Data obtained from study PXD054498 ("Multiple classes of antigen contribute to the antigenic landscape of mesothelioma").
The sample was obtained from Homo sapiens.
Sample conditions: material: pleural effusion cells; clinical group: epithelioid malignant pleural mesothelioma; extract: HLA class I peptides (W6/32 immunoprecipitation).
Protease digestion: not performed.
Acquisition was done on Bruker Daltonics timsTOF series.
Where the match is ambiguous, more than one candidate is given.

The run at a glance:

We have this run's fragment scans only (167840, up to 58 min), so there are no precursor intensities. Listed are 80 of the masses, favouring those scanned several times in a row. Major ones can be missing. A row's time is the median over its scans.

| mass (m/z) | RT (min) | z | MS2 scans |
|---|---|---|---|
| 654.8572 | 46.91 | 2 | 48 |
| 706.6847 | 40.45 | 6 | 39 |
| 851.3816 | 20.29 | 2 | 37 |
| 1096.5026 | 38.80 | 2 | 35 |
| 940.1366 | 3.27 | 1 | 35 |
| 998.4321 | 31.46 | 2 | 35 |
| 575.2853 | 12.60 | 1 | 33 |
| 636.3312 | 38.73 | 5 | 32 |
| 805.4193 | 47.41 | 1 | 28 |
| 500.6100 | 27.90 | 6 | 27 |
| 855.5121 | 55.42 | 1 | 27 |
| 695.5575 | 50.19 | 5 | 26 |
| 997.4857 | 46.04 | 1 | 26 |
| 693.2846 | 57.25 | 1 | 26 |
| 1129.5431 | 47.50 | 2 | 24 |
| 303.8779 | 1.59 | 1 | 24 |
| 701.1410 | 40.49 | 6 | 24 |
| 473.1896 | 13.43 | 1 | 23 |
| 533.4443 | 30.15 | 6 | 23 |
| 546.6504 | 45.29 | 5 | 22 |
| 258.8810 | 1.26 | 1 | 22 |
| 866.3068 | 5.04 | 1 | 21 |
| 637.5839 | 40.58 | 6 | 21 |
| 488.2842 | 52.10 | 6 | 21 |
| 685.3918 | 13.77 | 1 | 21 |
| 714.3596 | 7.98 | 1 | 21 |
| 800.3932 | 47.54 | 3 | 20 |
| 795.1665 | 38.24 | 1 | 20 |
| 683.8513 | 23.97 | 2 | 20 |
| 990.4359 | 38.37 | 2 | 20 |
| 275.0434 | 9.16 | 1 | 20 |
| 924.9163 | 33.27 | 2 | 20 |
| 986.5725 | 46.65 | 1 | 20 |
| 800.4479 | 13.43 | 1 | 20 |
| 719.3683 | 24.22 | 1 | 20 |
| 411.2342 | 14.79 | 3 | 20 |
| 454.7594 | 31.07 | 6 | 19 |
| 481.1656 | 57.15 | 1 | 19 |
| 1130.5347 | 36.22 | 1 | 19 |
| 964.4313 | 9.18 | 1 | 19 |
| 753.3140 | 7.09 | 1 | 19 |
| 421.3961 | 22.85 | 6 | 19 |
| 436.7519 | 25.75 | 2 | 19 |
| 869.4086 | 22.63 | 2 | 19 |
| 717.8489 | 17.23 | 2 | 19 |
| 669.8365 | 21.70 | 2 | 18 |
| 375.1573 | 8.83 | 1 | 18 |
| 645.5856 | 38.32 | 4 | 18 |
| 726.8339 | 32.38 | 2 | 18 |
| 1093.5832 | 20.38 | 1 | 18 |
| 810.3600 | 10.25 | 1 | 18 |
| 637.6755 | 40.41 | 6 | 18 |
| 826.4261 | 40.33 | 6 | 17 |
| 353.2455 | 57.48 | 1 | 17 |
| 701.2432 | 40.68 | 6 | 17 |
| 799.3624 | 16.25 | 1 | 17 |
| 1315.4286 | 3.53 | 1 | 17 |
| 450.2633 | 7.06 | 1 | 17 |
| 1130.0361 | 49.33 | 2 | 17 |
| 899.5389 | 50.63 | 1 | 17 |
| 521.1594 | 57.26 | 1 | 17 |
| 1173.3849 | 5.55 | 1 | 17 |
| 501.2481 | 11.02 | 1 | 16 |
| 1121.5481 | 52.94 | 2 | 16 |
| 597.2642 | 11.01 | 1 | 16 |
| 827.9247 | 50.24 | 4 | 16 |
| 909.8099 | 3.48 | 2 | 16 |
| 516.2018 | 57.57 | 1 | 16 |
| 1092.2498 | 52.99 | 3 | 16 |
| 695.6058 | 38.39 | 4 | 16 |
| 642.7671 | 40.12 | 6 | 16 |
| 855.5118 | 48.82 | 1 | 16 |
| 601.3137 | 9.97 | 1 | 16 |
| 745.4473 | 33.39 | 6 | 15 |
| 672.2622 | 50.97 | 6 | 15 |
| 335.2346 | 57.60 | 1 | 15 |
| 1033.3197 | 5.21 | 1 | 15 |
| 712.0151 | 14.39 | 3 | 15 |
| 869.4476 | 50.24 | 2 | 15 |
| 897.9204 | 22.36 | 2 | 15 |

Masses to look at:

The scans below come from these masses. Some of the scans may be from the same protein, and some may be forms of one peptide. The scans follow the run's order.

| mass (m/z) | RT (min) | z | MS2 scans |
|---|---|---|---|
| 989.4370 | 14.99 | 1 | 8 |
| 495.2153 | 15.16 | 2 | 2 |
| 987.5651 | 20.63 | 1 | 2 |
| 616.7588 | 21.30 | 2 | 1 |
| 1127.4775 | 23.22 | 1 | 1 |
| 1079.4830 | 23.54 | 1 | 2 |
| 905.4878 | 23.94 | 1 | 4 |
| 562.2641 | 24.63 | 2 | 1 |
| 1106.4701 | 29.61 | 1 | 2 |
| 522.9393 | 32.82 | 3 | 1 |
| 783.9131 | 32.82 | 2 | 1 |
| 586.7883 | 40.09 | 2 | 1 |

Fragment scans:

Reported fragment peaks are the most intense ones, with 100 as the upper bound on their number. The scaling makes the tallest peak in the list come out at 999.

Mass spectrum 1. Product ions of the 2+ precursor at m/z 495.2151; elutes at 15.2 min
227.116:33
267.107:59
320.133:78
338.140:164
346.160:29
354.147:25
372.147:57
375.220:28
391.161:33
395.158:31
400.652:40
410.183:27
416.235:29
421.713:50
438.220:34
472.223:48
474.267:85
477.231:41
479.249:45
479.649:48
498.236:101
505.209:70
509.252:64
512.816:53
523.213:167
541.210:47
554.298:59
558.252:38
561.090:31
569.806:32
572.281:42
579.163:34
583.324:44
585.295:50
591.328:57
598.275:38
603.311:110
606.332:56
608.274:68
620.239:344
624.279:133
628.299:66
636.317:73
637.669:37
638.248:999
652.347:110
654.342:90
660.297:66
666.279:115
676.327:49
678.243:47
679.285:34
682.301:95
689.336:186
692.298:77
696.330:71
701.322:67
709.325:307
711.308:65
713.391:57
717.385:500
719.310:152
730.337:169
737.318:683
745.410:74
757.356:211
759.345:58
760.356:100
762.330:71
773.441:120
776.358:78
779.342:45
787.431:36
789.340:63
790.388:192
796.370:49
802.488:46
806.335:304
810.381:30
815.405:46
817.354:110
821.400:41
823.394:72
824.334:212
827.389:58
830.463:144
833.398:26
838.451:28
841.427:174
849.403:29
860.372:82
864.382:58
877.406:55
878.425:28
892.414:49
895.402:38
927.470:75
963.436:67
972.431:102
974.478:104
Fragment ions:
860.372,y8
267.107,b2
338.140,b3
523.213,b5
638.248,b6
737.318,b7
824.334,b8
320.133,b3-H2O
391.161,b4-H2O
505.209,b5-H2O
620.239,b6-H2O
719.310,b7-H2O
806.335,b8-H2O
372.147,int. AAND
Call: EHAANDVSF - 99%
From: Signal transducer and activator of transcription 1-alpha/beta (STAT1, P42224)

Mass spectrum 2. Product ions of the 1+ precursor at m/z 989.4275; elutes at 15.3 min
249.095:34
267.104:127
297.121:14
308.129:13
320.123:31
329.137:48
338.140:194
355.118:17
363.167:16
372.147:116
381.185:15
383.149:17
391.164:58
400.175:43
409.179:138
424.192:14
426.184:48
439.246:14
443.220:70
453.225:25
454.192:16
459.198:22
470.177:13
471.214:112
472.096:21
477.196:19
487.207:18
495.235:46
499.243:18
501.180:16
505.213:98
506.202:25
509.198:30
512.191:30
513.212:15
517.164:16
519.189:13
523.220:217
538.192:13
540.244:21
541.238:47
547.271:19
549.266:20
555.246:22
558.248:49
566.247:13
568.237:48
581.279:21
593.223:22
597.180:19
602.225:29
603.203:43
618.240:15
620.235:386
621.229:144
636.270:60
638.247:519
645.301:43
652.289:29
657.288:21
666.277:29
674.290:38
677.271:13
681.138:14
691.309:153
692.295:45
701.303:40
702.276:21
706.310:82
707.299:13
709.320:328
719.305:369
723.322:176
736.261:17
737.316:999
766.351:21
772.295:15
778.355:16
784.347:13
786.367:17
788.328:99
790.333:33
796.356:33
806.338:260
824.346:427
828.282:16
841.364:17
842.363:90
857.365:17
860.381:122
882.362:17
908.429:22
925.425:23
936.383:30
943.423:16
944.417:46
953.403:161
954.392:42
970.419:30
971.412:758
The same neutral mass as scan 1, in a different charge state and at about the same time. Recurring here: scan 1's b2, b3, b5, b6, b7, b8 and y8.
Fragment ions:
652.289,y6
723.322,y7
860.381,y8
267.104,b2
338.140,b3
409.179,b4
523.220,b5
638.247,b6
737.316,b7
824.346,b8
842.363,y8-H2O
391.164,b4-H2O
505.213,b5-H2O
506.202,b5-NH3
620.235,b6-H2O
621.229,b6-NH3
719.305,b7-H2O
806.338,b8-H2O
381.185,a4
709.320,a7
796.356,a8
971.412,p-H2O
329.137,int. NDV
372.147,int. AAND
400.175,int. ANDV
Call: EHAANDVSF - 99%
From: Signal transducer and activator of transcription 1-alpha/beta (STAT1, P42224)

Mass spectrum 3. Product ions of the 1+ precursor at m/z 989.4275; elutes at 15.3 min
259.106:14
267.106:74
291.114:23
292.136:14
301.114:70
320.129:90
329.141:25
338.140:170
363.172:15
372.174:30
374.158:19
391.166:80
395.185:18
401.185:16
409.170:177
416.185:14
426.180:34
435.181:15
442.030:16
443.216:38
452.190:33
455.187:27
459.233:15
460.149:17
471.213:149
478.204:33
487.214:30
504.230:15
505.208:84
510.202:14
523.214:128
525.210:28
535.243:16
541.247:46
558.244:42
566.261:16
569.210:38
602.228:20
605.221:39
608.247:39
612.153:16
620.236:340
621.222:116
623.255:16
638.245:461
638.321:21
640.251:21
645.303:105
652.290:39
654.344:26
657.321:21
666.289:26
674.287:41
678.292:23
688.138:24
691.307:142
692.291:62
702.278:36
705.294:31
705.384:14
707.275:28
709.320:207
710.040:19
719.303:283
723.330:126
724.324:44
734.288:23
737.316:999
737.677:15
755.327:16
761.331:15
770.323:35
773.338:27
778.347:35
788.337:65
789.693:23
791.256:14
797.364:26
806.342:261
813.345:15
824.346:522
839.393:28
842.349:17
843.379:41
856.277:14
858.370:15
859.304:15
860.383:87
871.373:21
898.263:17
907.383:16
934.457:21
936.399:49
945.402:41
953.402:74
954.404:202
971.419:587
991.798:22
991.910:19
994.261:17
Same precursor as scan 2 and at about the same time. Recurring here: scan 2's b4, b5, b6, b7, b8, y6, y7 and y8.
Fragment ions:
652.290,y6
723.330,y7
860.383,y8
267.106,b2
338.140,b3
409.170,b4
523.214,b5
638.245,b6
737.316,b7
824.346,b8
391.166,b4-H2O
505.208,b5-H2O
620.236,b6-H2O
621.222,b6-NH3
719.303,b7-H2O
806.342,b8-H2O
709.320,a7
971.419,p-H2O
301.114,int. AND
329.141,int. NDV
724.324,y7 isotope
Call: EHAANDVSF - 99%
From: Signal transducer and activator of transcription 1-alpha/beta (STAT1, P42224)

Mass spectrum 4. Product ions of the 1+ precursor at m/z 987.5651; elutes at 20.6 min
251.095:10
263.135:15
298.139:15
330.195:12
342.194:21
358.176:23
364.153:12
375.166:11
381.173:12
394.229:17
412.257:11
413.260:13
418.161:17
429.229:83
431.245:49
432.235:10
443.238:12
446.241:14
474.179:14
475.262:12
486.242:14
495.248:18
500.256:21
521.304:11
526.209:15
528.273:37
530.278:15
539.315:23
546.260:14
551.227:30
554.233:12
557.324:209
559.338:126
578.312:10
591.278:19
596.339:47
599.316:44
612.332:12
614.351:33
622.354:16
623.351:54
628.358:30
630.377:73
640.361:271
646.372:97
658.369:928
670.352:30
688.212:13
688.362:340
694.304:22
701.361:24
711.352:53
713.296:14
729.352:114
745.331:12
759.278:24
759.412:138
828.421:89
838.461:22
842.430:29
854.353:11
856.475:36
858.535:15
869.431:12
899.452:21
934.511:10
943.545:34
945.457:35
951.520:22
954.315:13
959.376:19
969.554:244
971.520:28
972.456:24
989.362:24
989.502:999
Fragment ions:
330.195,y3
431.245,y4
559.338,y5
646.372,y6
858.535,y8
342.194,b3
429.229,b4
557.324,b5
658.369,b6
856.475,b8
628.358,y6-H2O
539.315,b5-H2O
640.361,b6-H2O
838.461,b8-H2O
630.377,a6
969.554,p-H2O
Call: EVISKTPTL - 99%
From: CREB3 regulatory factor (CREBRF, Q8IUR6)

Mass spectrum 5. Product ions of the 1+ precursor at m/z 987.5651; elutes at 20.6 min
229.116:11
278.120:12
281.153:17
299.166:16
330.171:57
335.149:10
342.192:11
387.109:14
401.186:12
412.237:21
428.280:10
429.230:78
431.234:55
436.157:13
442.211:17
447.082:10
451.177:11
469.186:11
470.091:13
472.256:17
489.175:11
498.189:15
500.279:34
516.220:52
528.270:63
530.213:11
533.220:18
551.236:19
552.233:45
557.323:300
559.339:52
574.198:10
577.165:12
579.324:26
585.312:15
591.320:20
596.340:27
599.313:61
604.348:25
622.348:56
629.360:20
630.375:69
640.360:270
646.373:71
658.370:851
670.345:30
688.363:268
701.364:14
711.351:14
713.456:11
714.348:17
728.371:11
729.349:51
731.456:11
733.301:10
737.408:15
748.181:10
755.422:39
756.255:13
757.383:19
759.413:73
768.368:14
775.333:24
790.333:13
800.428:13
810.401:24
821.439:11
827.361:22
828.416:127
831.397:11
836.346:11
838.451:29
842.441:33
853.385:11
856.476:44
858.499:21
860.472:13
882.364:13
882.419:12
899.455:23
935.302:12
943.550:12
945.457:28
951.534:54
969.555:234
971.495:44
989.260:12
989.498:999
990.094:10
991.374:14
Same precursor as scan 4 and at about the same time. The peaks in common include that scan's b4, b5, b6, b8, y5 and y6.
Fragment ions:
559.339,y5
646.373,y6
229.116,b2
429.230,b4
557.323,b5
658.370,b6
755.422,b7
856.476,b8
640.360,b6-H2O
737.408,b7-H2O
838.451,b8-H2O
630.375,a6
969.555,p-H2O
428.280,int. VISK
Call: EVISKTPTL - 99%
From: CREB3 regulatory factor (CREBRF, Q8IUR6)

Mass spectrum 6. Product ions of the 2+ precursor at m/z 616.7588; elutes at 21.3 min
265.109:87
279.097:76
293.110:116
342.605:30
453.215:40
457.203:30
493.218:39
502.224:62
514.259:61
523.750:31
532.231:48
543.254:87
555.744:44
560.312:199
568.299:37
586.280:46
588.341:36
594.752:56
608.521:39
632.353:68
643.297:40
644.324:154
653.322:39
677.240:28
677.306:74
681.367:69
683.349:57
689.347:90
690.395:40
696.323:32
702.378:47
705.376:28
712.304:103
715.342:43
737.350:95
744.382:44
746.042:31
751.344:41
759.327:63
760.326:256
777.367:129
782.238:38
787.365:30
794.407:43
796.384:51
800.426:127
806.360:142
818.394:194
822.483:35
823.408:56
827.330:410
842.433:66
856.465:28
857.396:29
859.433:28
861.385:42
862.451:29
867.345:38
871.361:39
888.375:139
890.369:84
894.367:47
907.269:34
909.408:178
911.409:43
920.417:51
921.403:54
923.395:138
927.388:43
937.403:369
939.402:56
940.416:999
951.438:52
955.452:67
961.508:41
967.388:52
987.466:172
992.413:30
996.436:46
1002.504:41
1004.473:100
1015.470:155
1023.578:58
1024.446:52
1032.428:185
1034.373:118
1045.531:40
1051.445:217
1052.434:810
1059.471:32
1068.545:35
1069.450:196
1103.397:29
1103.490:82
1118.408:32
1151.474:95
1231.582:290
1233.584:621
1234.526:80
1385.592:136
Fragment ions:
712.304,y5
827.330,y6
940.416,y7
1069.450,y8
293.110,b2
806.360,b6
937.403,b7
1051.445,b8
279.097,y2-NH3
923.395,y7-NH3
1052.434,y8-NH3
909.408,a7
514.259,int. ELDR
Call: YELDREMNY - 99%
From: CREB3 regulatory factor (CREBRF, Q8IUR6)

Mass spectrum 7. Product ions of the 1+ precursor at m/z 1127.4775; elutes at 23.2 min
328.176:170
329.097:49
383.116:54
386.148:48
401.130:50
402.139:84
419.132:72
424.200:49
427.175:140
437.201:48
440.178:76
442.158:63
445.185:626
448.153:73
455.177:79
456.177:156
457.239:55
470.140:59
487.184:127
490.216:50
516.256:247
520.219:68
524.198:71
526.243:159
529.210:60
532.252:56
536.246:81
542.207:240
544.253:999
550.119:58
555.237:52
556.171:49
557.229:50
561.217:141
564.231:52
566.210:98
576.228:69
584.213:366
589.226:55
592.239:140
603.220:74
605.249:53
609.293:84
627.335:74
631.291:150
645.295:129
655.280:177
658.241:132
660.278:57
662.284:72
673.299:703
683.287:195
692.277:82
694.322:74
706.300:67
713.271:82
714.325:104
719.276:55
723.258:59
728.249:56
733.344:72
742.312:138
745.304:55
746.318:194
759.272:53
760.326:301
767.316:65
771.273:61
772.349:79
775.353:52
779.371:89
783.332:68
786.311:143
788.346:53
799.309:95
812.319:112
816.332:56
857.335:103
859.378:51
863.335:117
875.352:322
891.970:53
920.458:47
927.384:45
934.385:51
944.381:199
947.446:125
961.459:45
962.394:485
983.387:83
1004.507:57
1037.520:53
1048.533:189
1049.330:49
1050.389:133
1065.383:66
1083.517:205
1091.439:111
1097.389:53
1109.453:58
Fragment ions:
455.177,y4
584.213,y5
683.287,y6
812.319,y7
445.185,b4
544.253,b5
673.299,b6
760.326,b7
875.352,b8
962.394,b9
566.210,y5-H2O
526.243,b5-H2O
655.280,b6-H2O
742.312,b7-H2O
857.335,b8-H2O
944.381,b9-H2O
516.256,a5
645.295,a6
934.385,a9
1109.453,p-H2O
419.132,int. ESDS
Call: SEVEVESDSF - 99%
From: Acylamino-acid-releasing enzyme (APEH, P13798)

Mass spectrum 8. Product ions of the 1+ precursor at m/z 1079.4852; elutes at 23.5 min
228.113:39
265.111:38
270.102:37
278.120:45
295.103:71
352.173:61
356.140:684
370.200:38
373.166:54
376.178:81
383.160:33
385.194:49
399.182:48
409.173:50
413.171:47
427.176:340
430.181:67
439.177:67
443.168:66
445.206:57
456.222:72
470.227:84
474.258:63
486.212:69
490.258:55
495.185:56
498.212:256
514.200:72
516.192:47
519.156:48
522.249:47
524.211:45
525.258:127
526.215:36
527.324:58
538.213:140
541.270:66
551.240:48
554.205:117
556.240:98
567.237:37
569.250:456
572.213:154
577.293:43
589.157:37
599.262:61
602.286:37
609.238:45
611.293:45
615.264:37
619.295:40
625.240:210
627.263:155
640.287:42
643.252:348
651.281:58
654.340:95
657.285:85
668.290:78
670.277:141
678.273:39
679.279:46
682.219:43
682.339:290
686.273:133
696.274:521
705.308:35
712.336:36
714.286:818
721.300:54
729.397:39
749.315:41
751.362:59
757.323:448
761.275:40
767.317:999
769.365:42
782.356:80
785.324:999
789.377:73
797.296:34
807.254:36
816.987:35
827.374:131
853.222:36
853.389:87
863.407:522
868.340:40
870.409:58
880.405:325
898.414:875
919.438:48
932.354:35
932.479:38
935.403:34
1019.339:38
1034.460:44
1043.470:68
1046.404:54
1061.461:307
Fragment ions:
863.407,y8
443.168,b4
572.213,b5
643.252,b6
714.286,b7
785.324,b8
898.414,b9
619.295,y6-H2O
554.205,b5-H2O
625.240,b6-H2O
696.274,b7-H2O
767.317,b8-H2O
880.405,b9-H2O
615.264,a6
757.323,a8
870.409,a9
1061.461,p-H2O
356.140,int. EPE
427.176,int. PEEA
498.212,int. PEEAA
569.250,int. PEEAAA
Call: SEPEEAAALY - 99%
From: Acylamino-acid-releasing enzyme (APEH, P13798)

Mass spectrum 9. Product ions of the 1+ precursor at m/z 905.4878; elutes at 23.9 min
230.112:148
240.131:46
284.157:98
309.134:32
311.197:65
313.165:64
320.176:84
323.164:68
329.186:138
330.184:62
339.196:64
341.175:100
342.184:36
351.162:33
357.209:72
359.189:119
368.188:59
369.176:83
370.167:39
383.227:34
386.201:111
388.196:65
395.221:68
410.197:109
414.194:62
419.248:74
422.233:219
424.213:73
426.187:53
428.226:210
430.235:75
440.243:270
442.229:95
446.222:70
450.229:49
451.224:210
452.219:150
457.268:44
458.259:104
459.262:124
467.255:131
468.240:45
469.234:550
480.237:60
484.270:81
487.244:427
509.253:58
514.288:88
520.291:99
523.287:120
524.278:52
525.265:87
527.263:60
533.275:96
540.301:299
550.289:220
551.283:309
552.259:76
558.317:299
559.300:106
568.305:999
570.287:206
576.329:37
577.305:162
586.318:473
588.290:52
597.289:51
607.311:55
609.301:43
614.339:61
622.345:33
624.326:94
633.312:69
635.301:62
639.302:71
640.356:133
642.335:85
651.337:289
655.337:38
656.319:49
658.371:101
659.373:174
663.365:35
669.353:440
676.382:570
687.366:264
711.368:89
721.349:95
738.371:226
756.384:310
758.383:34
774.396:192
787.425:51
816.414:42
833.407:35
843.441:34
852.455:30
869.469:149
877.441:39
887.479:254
Fragment ions:
320.176,y3
419.248,y4
520.291,y5
577.305,y6
676.382,y7
230.112,b2
329.186,b3
386.201,b4
487.244,b5
586.318,b6
687.366,b7
774.396,b8
559.300,y6-H2O
658.371,y7-H2O
787.425,y8-NH3
368.188,b4-H2O
369.176,b4-NH3
469.234,b5-H2O
568.305,b6-H2O
669.353,b7-H2O
756.384,b8-H2O
558.317,a6
659.373,a7
887.479,p-H2O
357.209,int. VGTV
359.189,int. GTVT
330.184,b3 isotope
Call: TQVGTVTSL - 99%
From: Acylamino-acid-releasing enzyme (APEH, P13798)

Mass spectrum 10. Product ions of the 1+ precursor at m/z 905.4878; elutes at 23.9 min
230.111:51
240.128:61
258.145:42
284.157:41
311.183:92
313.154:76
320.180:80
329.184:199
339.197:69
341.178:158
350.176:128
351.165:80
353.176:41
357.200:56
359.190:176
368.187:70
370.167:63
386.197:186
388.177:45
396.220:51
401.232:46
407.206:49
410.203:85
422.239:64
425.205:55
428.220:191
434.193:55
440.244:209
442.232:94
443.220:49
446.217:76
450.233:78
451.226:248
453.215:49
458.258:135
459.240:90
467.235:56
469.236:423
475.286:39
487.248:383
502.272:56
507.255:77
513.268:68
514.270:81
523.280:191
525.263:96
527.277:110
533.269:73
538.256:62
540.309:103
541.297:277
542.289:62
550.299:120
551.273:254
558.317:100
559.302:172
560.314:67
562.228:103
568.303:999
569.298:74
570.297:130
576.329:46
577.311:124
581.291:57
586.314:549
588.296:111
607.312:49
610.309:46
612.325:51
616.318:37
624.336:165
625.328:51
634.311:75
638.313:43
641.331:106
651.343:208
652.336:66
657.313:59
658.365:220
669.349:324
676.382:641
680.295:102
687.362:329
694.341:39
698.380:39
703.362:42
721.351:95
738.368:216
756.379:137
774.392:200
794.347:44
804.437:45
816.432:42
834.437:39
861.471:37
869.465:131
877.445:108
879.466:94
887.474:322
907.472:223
Same precursor as scan 9 and at about the same time. Shared peaks include scan 9's b4, b5, b6, b7, b8, y3, y6 and y7.
Fragment ions:
320.180,y3
577.311,y6
676.382,y7
804.437,y8
230.111,b2
329.184,b3
386.197,b4
487.248,b5
586.314,b6
687.362,b7
774.392,b8
401.232,y4-H2O
559.302,y6-H2O
658.365,y7-H2O
368.187,b4-H2O
469.236,b5-H2O
568.303,b6-H2O
669.349,b7-H2O
756.379,b8-H2O
558.317,a6
887.474,p-H2O
240.128,int. VGT-H2O
258.145,int. VGT
359.190,int. GTVT
560.314,y6-H2O isotope
569.298,b6-H2O isotope
Call: TQVGTVTSL - 99%
From: Acylamino-acid-releasing enzyme (APEH, P13798)

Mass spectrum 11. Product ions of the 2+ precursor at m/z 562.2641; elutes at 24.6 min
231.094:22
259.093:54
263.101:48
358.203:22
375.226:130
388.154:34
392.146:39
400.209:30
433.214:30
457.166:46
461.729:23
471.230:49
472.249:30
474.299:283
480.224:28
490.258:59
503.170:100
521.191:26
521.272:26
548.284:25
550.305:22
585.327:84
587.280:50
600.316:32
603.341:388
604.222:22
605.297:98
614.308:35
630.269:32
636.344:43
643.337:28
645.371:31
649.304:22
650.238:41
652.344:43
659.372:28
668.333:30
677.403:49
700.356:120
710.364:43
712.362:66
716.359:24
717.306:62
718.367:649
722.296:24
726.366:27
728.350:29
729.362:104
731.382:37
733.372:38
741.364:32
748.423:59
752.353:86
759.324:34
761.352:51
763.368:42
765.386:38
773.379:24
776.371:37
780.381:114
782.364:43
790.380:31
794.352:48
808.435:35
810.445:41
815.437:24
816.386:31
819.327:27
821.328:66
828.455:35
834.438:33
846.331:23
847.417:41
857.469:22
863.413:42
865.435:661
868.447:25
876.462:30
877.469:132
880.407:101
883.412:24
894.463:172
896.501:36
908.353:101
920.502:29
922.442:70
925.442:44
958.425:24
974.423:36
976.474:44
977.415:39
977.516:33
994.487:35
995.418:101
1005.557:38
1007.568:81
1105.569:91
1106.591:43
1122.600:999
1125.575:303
Fragment ions:
375.226,y3
474.299,y4
603.341,y5
718.367,y6
865.435,y7
433.214,y7^2+
994.487,y8
259.093,b2
521.191,b4
650.238,b5
358.203,y3-NH3
585.327,y5-H2O
700.356,y6-H2O
847.417,y7-H2O
976.474,y8-H2O
977.415,y8-NH3
388.154,b3-H2O
503.170,b4-H2O
974.423,b8-H2O
231.094,a2
392.146,int. EFD
472.249,int. EVSR
Call: EEFDEVSRI - 99%
From: Signal transducer and activator of transcription 1-alpha/beta (STAT1, P42224)

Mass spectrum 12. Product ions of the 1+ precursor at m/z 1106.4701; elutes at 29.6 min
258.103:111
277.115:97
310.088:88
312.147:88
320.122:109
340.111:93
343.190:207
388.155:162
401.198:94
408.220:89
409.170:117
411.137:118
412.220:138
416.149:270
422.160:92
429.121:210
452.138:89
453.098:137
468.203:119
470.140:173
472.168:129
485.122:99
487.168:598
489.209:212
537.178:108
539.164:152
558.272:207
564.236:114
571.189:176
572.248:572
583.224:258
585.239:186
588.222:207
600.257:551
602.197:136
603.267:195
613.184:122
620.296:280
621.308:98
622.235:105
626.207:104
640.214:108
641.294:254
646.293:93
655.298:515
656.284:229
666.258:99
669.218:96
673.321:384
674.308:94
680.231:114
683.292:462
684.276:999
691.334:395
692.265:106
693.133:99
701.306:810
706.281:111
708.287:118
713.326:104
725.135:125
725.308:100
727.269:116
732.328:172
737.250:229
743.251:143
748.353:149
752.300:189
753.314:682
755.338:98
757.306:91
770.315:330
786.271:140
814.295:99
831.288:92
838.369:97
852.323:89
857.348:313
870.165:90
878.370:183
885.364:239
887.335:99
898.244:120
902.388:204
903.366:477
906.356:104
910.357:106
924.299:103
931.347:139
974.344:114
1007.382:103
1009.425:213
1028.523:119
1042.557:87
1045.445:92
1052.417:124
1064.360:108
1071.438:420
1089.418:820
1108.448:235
Fragment ions:
620.296,y5
691.334,y6
748.353,y7
487.168,b5
600.257,b6
701.306,b7
902.388,b9
388.155,y3-H2O
489.209,y4-H2O
603.267,y5-NH3
673.321,y6-H2O
674.308,y6-NH3
470.140,b5-NH3
583.224,b6-NH3
683.292,b7-H2O
684.276,b7-NH3
770.315,b8-H2O
885.364,b9-NH3
1089.418,p-NH3
258.103,int. EGA
343.190,int. GALT
621.308,y5 isotope
Call: DNEGALTSNW - 99%
From: CREB3 regulatory factor (CREBRF, Q8IUR6)

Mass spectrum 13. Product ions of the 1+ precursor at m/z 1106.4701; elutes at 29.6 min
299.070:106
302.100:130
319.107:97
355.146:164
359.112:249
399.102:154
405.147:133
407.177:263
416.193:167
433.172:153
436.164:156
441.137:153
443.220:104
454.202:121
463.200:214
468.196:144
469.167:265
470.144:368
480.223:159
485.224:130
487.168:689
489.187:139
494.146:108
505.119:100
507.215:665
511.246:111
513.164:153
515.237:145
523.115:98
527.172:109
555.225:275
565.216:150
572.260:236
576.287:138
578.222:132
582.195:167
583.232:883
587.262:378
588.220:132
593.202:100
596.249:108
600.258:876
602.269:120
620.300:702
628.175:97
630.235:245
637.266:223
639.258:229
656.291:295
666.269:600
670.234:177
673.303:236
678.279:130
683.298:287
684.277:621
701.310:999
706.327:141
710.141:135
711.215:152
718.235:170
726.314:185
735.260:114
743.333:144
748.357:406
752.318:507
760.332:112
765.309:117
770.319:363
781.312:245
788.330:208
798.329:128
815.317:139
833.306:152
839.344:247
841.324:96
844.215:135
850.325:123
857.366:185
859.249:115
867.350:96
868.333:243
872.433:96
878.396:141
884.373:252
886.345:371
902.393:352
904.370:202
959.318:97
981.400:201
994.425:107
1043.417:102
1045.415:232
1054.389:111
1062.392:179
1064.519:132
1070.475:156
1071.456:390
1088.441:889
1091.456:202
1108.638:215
Same precursor as scan 12 and at about the same time. The peaks in common include scan 12's b5, b6, b7, b9, y5 and y7.
Fragment ions:
507.215,y4
620.300,y5
748.357,y7
359.112,b3
487.168,b5
600.258,b6
701.310,b7
788.330,b8
902.393,b9
602.269,y5-H2O
673.303,y6-H2O
469.167,b5-H2O
470.144,b5-NH3
583.232,b6-NH3
683.298,b7-H2O
684.277,b7-NH3
770.319,b8-H2O
884.373,b9-H2O
572.260,a6
760.332,a8
1088.441,p-H2O
Call: DNEGALTSNW - 99%
From: CREB3 regulatory factor (CREBRF, Q8IUR6)

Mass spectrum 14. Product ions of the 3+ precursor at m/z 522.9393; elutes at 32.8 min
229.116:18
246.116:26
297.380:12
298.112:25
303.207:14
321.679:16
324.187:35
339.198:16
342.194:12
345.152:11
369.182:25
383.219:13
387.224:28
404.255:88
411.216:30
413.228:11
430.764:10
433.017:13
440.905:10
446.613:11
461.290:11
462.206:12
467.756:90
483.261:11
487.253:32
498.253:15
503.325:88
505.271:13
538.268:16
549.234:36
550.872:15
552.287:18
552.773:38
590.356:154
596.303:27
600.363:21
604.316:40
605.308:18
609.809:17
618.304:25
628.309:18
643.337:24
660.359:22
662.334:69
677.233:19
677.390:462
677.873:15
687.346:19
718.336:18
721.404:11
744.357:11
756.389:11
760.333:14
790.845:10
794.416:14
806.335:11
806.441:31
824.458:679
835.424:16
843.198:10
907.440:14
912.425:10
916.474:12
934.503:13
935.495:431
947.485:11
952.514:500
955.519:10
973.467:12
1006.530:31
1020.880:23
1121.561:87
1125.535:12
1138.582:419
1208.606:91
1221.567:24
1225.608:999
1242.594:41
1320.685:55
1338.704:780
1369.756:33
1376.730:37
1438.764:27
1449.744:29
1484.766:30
Fragment ions:
303.207,y2
404.255,y3
503.325,y4
590.356,y5
677.390,y6
339.198,y6^2+
824.458,y7
952.514,y8
1138.582,y9
1225.608,y10
1338.704,y11
229.116,b2
342.194,b3
387.224,y3-NH3
660.359,y6-NH3
806.441,y7-H2O
934.503,y8-H2O
935.495,y8-NH3
467.756,y8-H2O^2+
1121.561,y9-NH3
1208.606,y10-NH3
604.316,y10-H2O^2+
1320.685,y11-H2O
324.187,b3-H2O
411.216,b4-H2O
462.206,int. WQF
549.234,int. SWQF
Call: EVLSWQFSSVTKR - 99%
From: Signal transducer and activator of transcription 1-alpha/beta (STAT1, P42224)

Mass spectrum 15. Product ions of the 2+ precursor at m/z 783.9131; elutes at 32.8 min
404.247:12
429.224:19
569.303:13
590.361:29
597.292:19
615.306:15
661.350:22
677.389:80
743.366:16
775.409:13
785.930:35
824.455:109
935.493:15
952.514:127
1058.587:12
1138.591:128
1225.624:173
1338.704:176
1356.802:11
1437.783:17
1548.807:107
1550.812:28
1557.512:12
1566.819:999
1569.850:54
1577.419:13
The same neutral mass as scan 14, at another charge and at about the same time. The peaks in common include that scan's y5, y6, y7, y8, y9, y10 and y11.
Fragment ions:
590.361,y5
677.389,y6
824.455,y7
952.514,y8
1138.591,y9
1225.624,y10
1338.704,y11
1437.783,y12
615.306,b5
743.366,b6
935.493,y8-NH3
597.292,b5-H2O
1566.819,p
Call: EVLSWQFSSVTKR - 99%
From: Signal transducer and activator of transcription 1-alpha/beta (STAT1, P42224)

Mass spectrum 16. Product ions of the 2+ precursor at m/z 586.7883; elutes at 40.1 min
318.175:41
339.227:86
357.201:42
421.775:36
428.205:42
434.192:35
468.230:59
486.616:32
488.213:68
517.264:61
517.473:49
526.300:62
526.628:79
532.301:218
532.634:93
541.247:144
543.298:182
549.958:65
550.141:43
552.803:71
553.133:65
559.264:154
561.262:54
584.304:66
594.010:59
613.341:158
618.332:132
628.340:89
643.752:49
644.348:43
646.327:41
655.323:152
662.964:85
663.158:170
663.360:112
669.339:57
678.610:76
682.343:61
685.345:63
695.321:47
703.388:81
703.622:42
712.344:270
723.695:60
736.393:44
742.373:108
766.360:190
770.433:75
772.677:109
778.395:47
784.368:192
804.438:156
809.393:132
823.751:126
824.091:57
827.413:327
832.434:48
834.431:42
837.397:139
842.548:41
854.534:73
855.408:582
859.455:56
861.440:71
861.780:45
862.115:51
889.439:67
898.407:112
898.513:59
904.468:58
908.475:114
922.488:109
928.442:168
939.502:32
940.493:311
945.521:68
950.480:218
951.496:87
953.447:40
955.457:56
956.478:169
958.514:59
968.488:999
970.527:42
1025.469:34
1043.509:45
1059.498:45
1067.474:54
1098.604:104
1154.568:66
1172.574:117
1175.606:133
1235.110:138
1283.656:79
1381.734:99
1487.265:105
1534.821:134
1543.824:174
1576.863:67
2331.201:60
Fragment ions:
318.175,y2
517.264,y4
770.433,y6
956.478,y7
1043.509,y8
559.264,b4
784.368,b6
855.408,b7
428.205,b7^2+
968.488,b8
939.502,y7-NH3
541.247,b4-H2O
766.360,b6-H2O
837.397,b7-H2O
950.480,b8-H2O
951.496,b8-NH3
827.413,a7
940.493,a8
1172.574,p
Call: ESWRPQALW - 99%
From: RNA polymerase II-associated protein 1 (RPAP1, Q9BWH6)

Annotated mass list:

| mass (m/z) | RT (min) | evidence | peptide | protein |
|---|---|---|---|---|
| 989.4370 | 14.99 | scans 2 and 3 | EHAANDVSF | STAT1 |
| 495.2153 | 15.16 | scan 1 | EHAANDVSF | STAT1 |
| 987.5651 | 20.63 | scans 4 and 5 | EVISKTPTL | CREBRF |
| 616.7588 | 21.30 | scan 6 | YELDREMNY | CREBRF |
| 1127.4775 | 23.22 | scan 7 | SEVEVESDSF | APEH |
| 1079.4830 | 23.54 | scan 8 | SEPEEAAALY | APEH |
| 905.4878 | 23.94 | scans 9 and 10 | TQVGTVTSL | APEH |
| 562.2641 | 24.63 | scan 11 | EEFDEVSRI | STAT1 |
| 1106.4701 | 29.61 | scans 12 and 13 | DNEGALTSNW | CREBRF |
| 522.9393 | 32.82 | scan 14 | EVLSWQFSSVTKR | STAT1 |
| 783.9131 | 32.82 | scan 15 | EVLSWQFSSVTKR | STAT1 |
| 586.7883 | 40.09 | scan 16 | ESWRPQALW | RPAP1 |

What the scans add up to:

- Scans 1, 2, 3, 11, 14 and 15: 3 peptides of Signal transducer and activator of transcription 1-alpha/beta (STAT1, P42224). These scans cover residues 44-52, 500-512 and 729-737 of its 750 residues.
- Scans 4, 5, 6, 12 and 13: 3 peptides of CREB3 regulatory factor (CREBRF, Q8IUR6). These scans cover residues 43-51, 79-88 and 131-139 of its 639 residues.
- Scans 7, 8, 9 and 10: 3 peptides of Acylamino-acid-releasing enzyme (APEH, P13798). These scans cover residues 8-17, 393-401 and 710-719 of its 732 residues.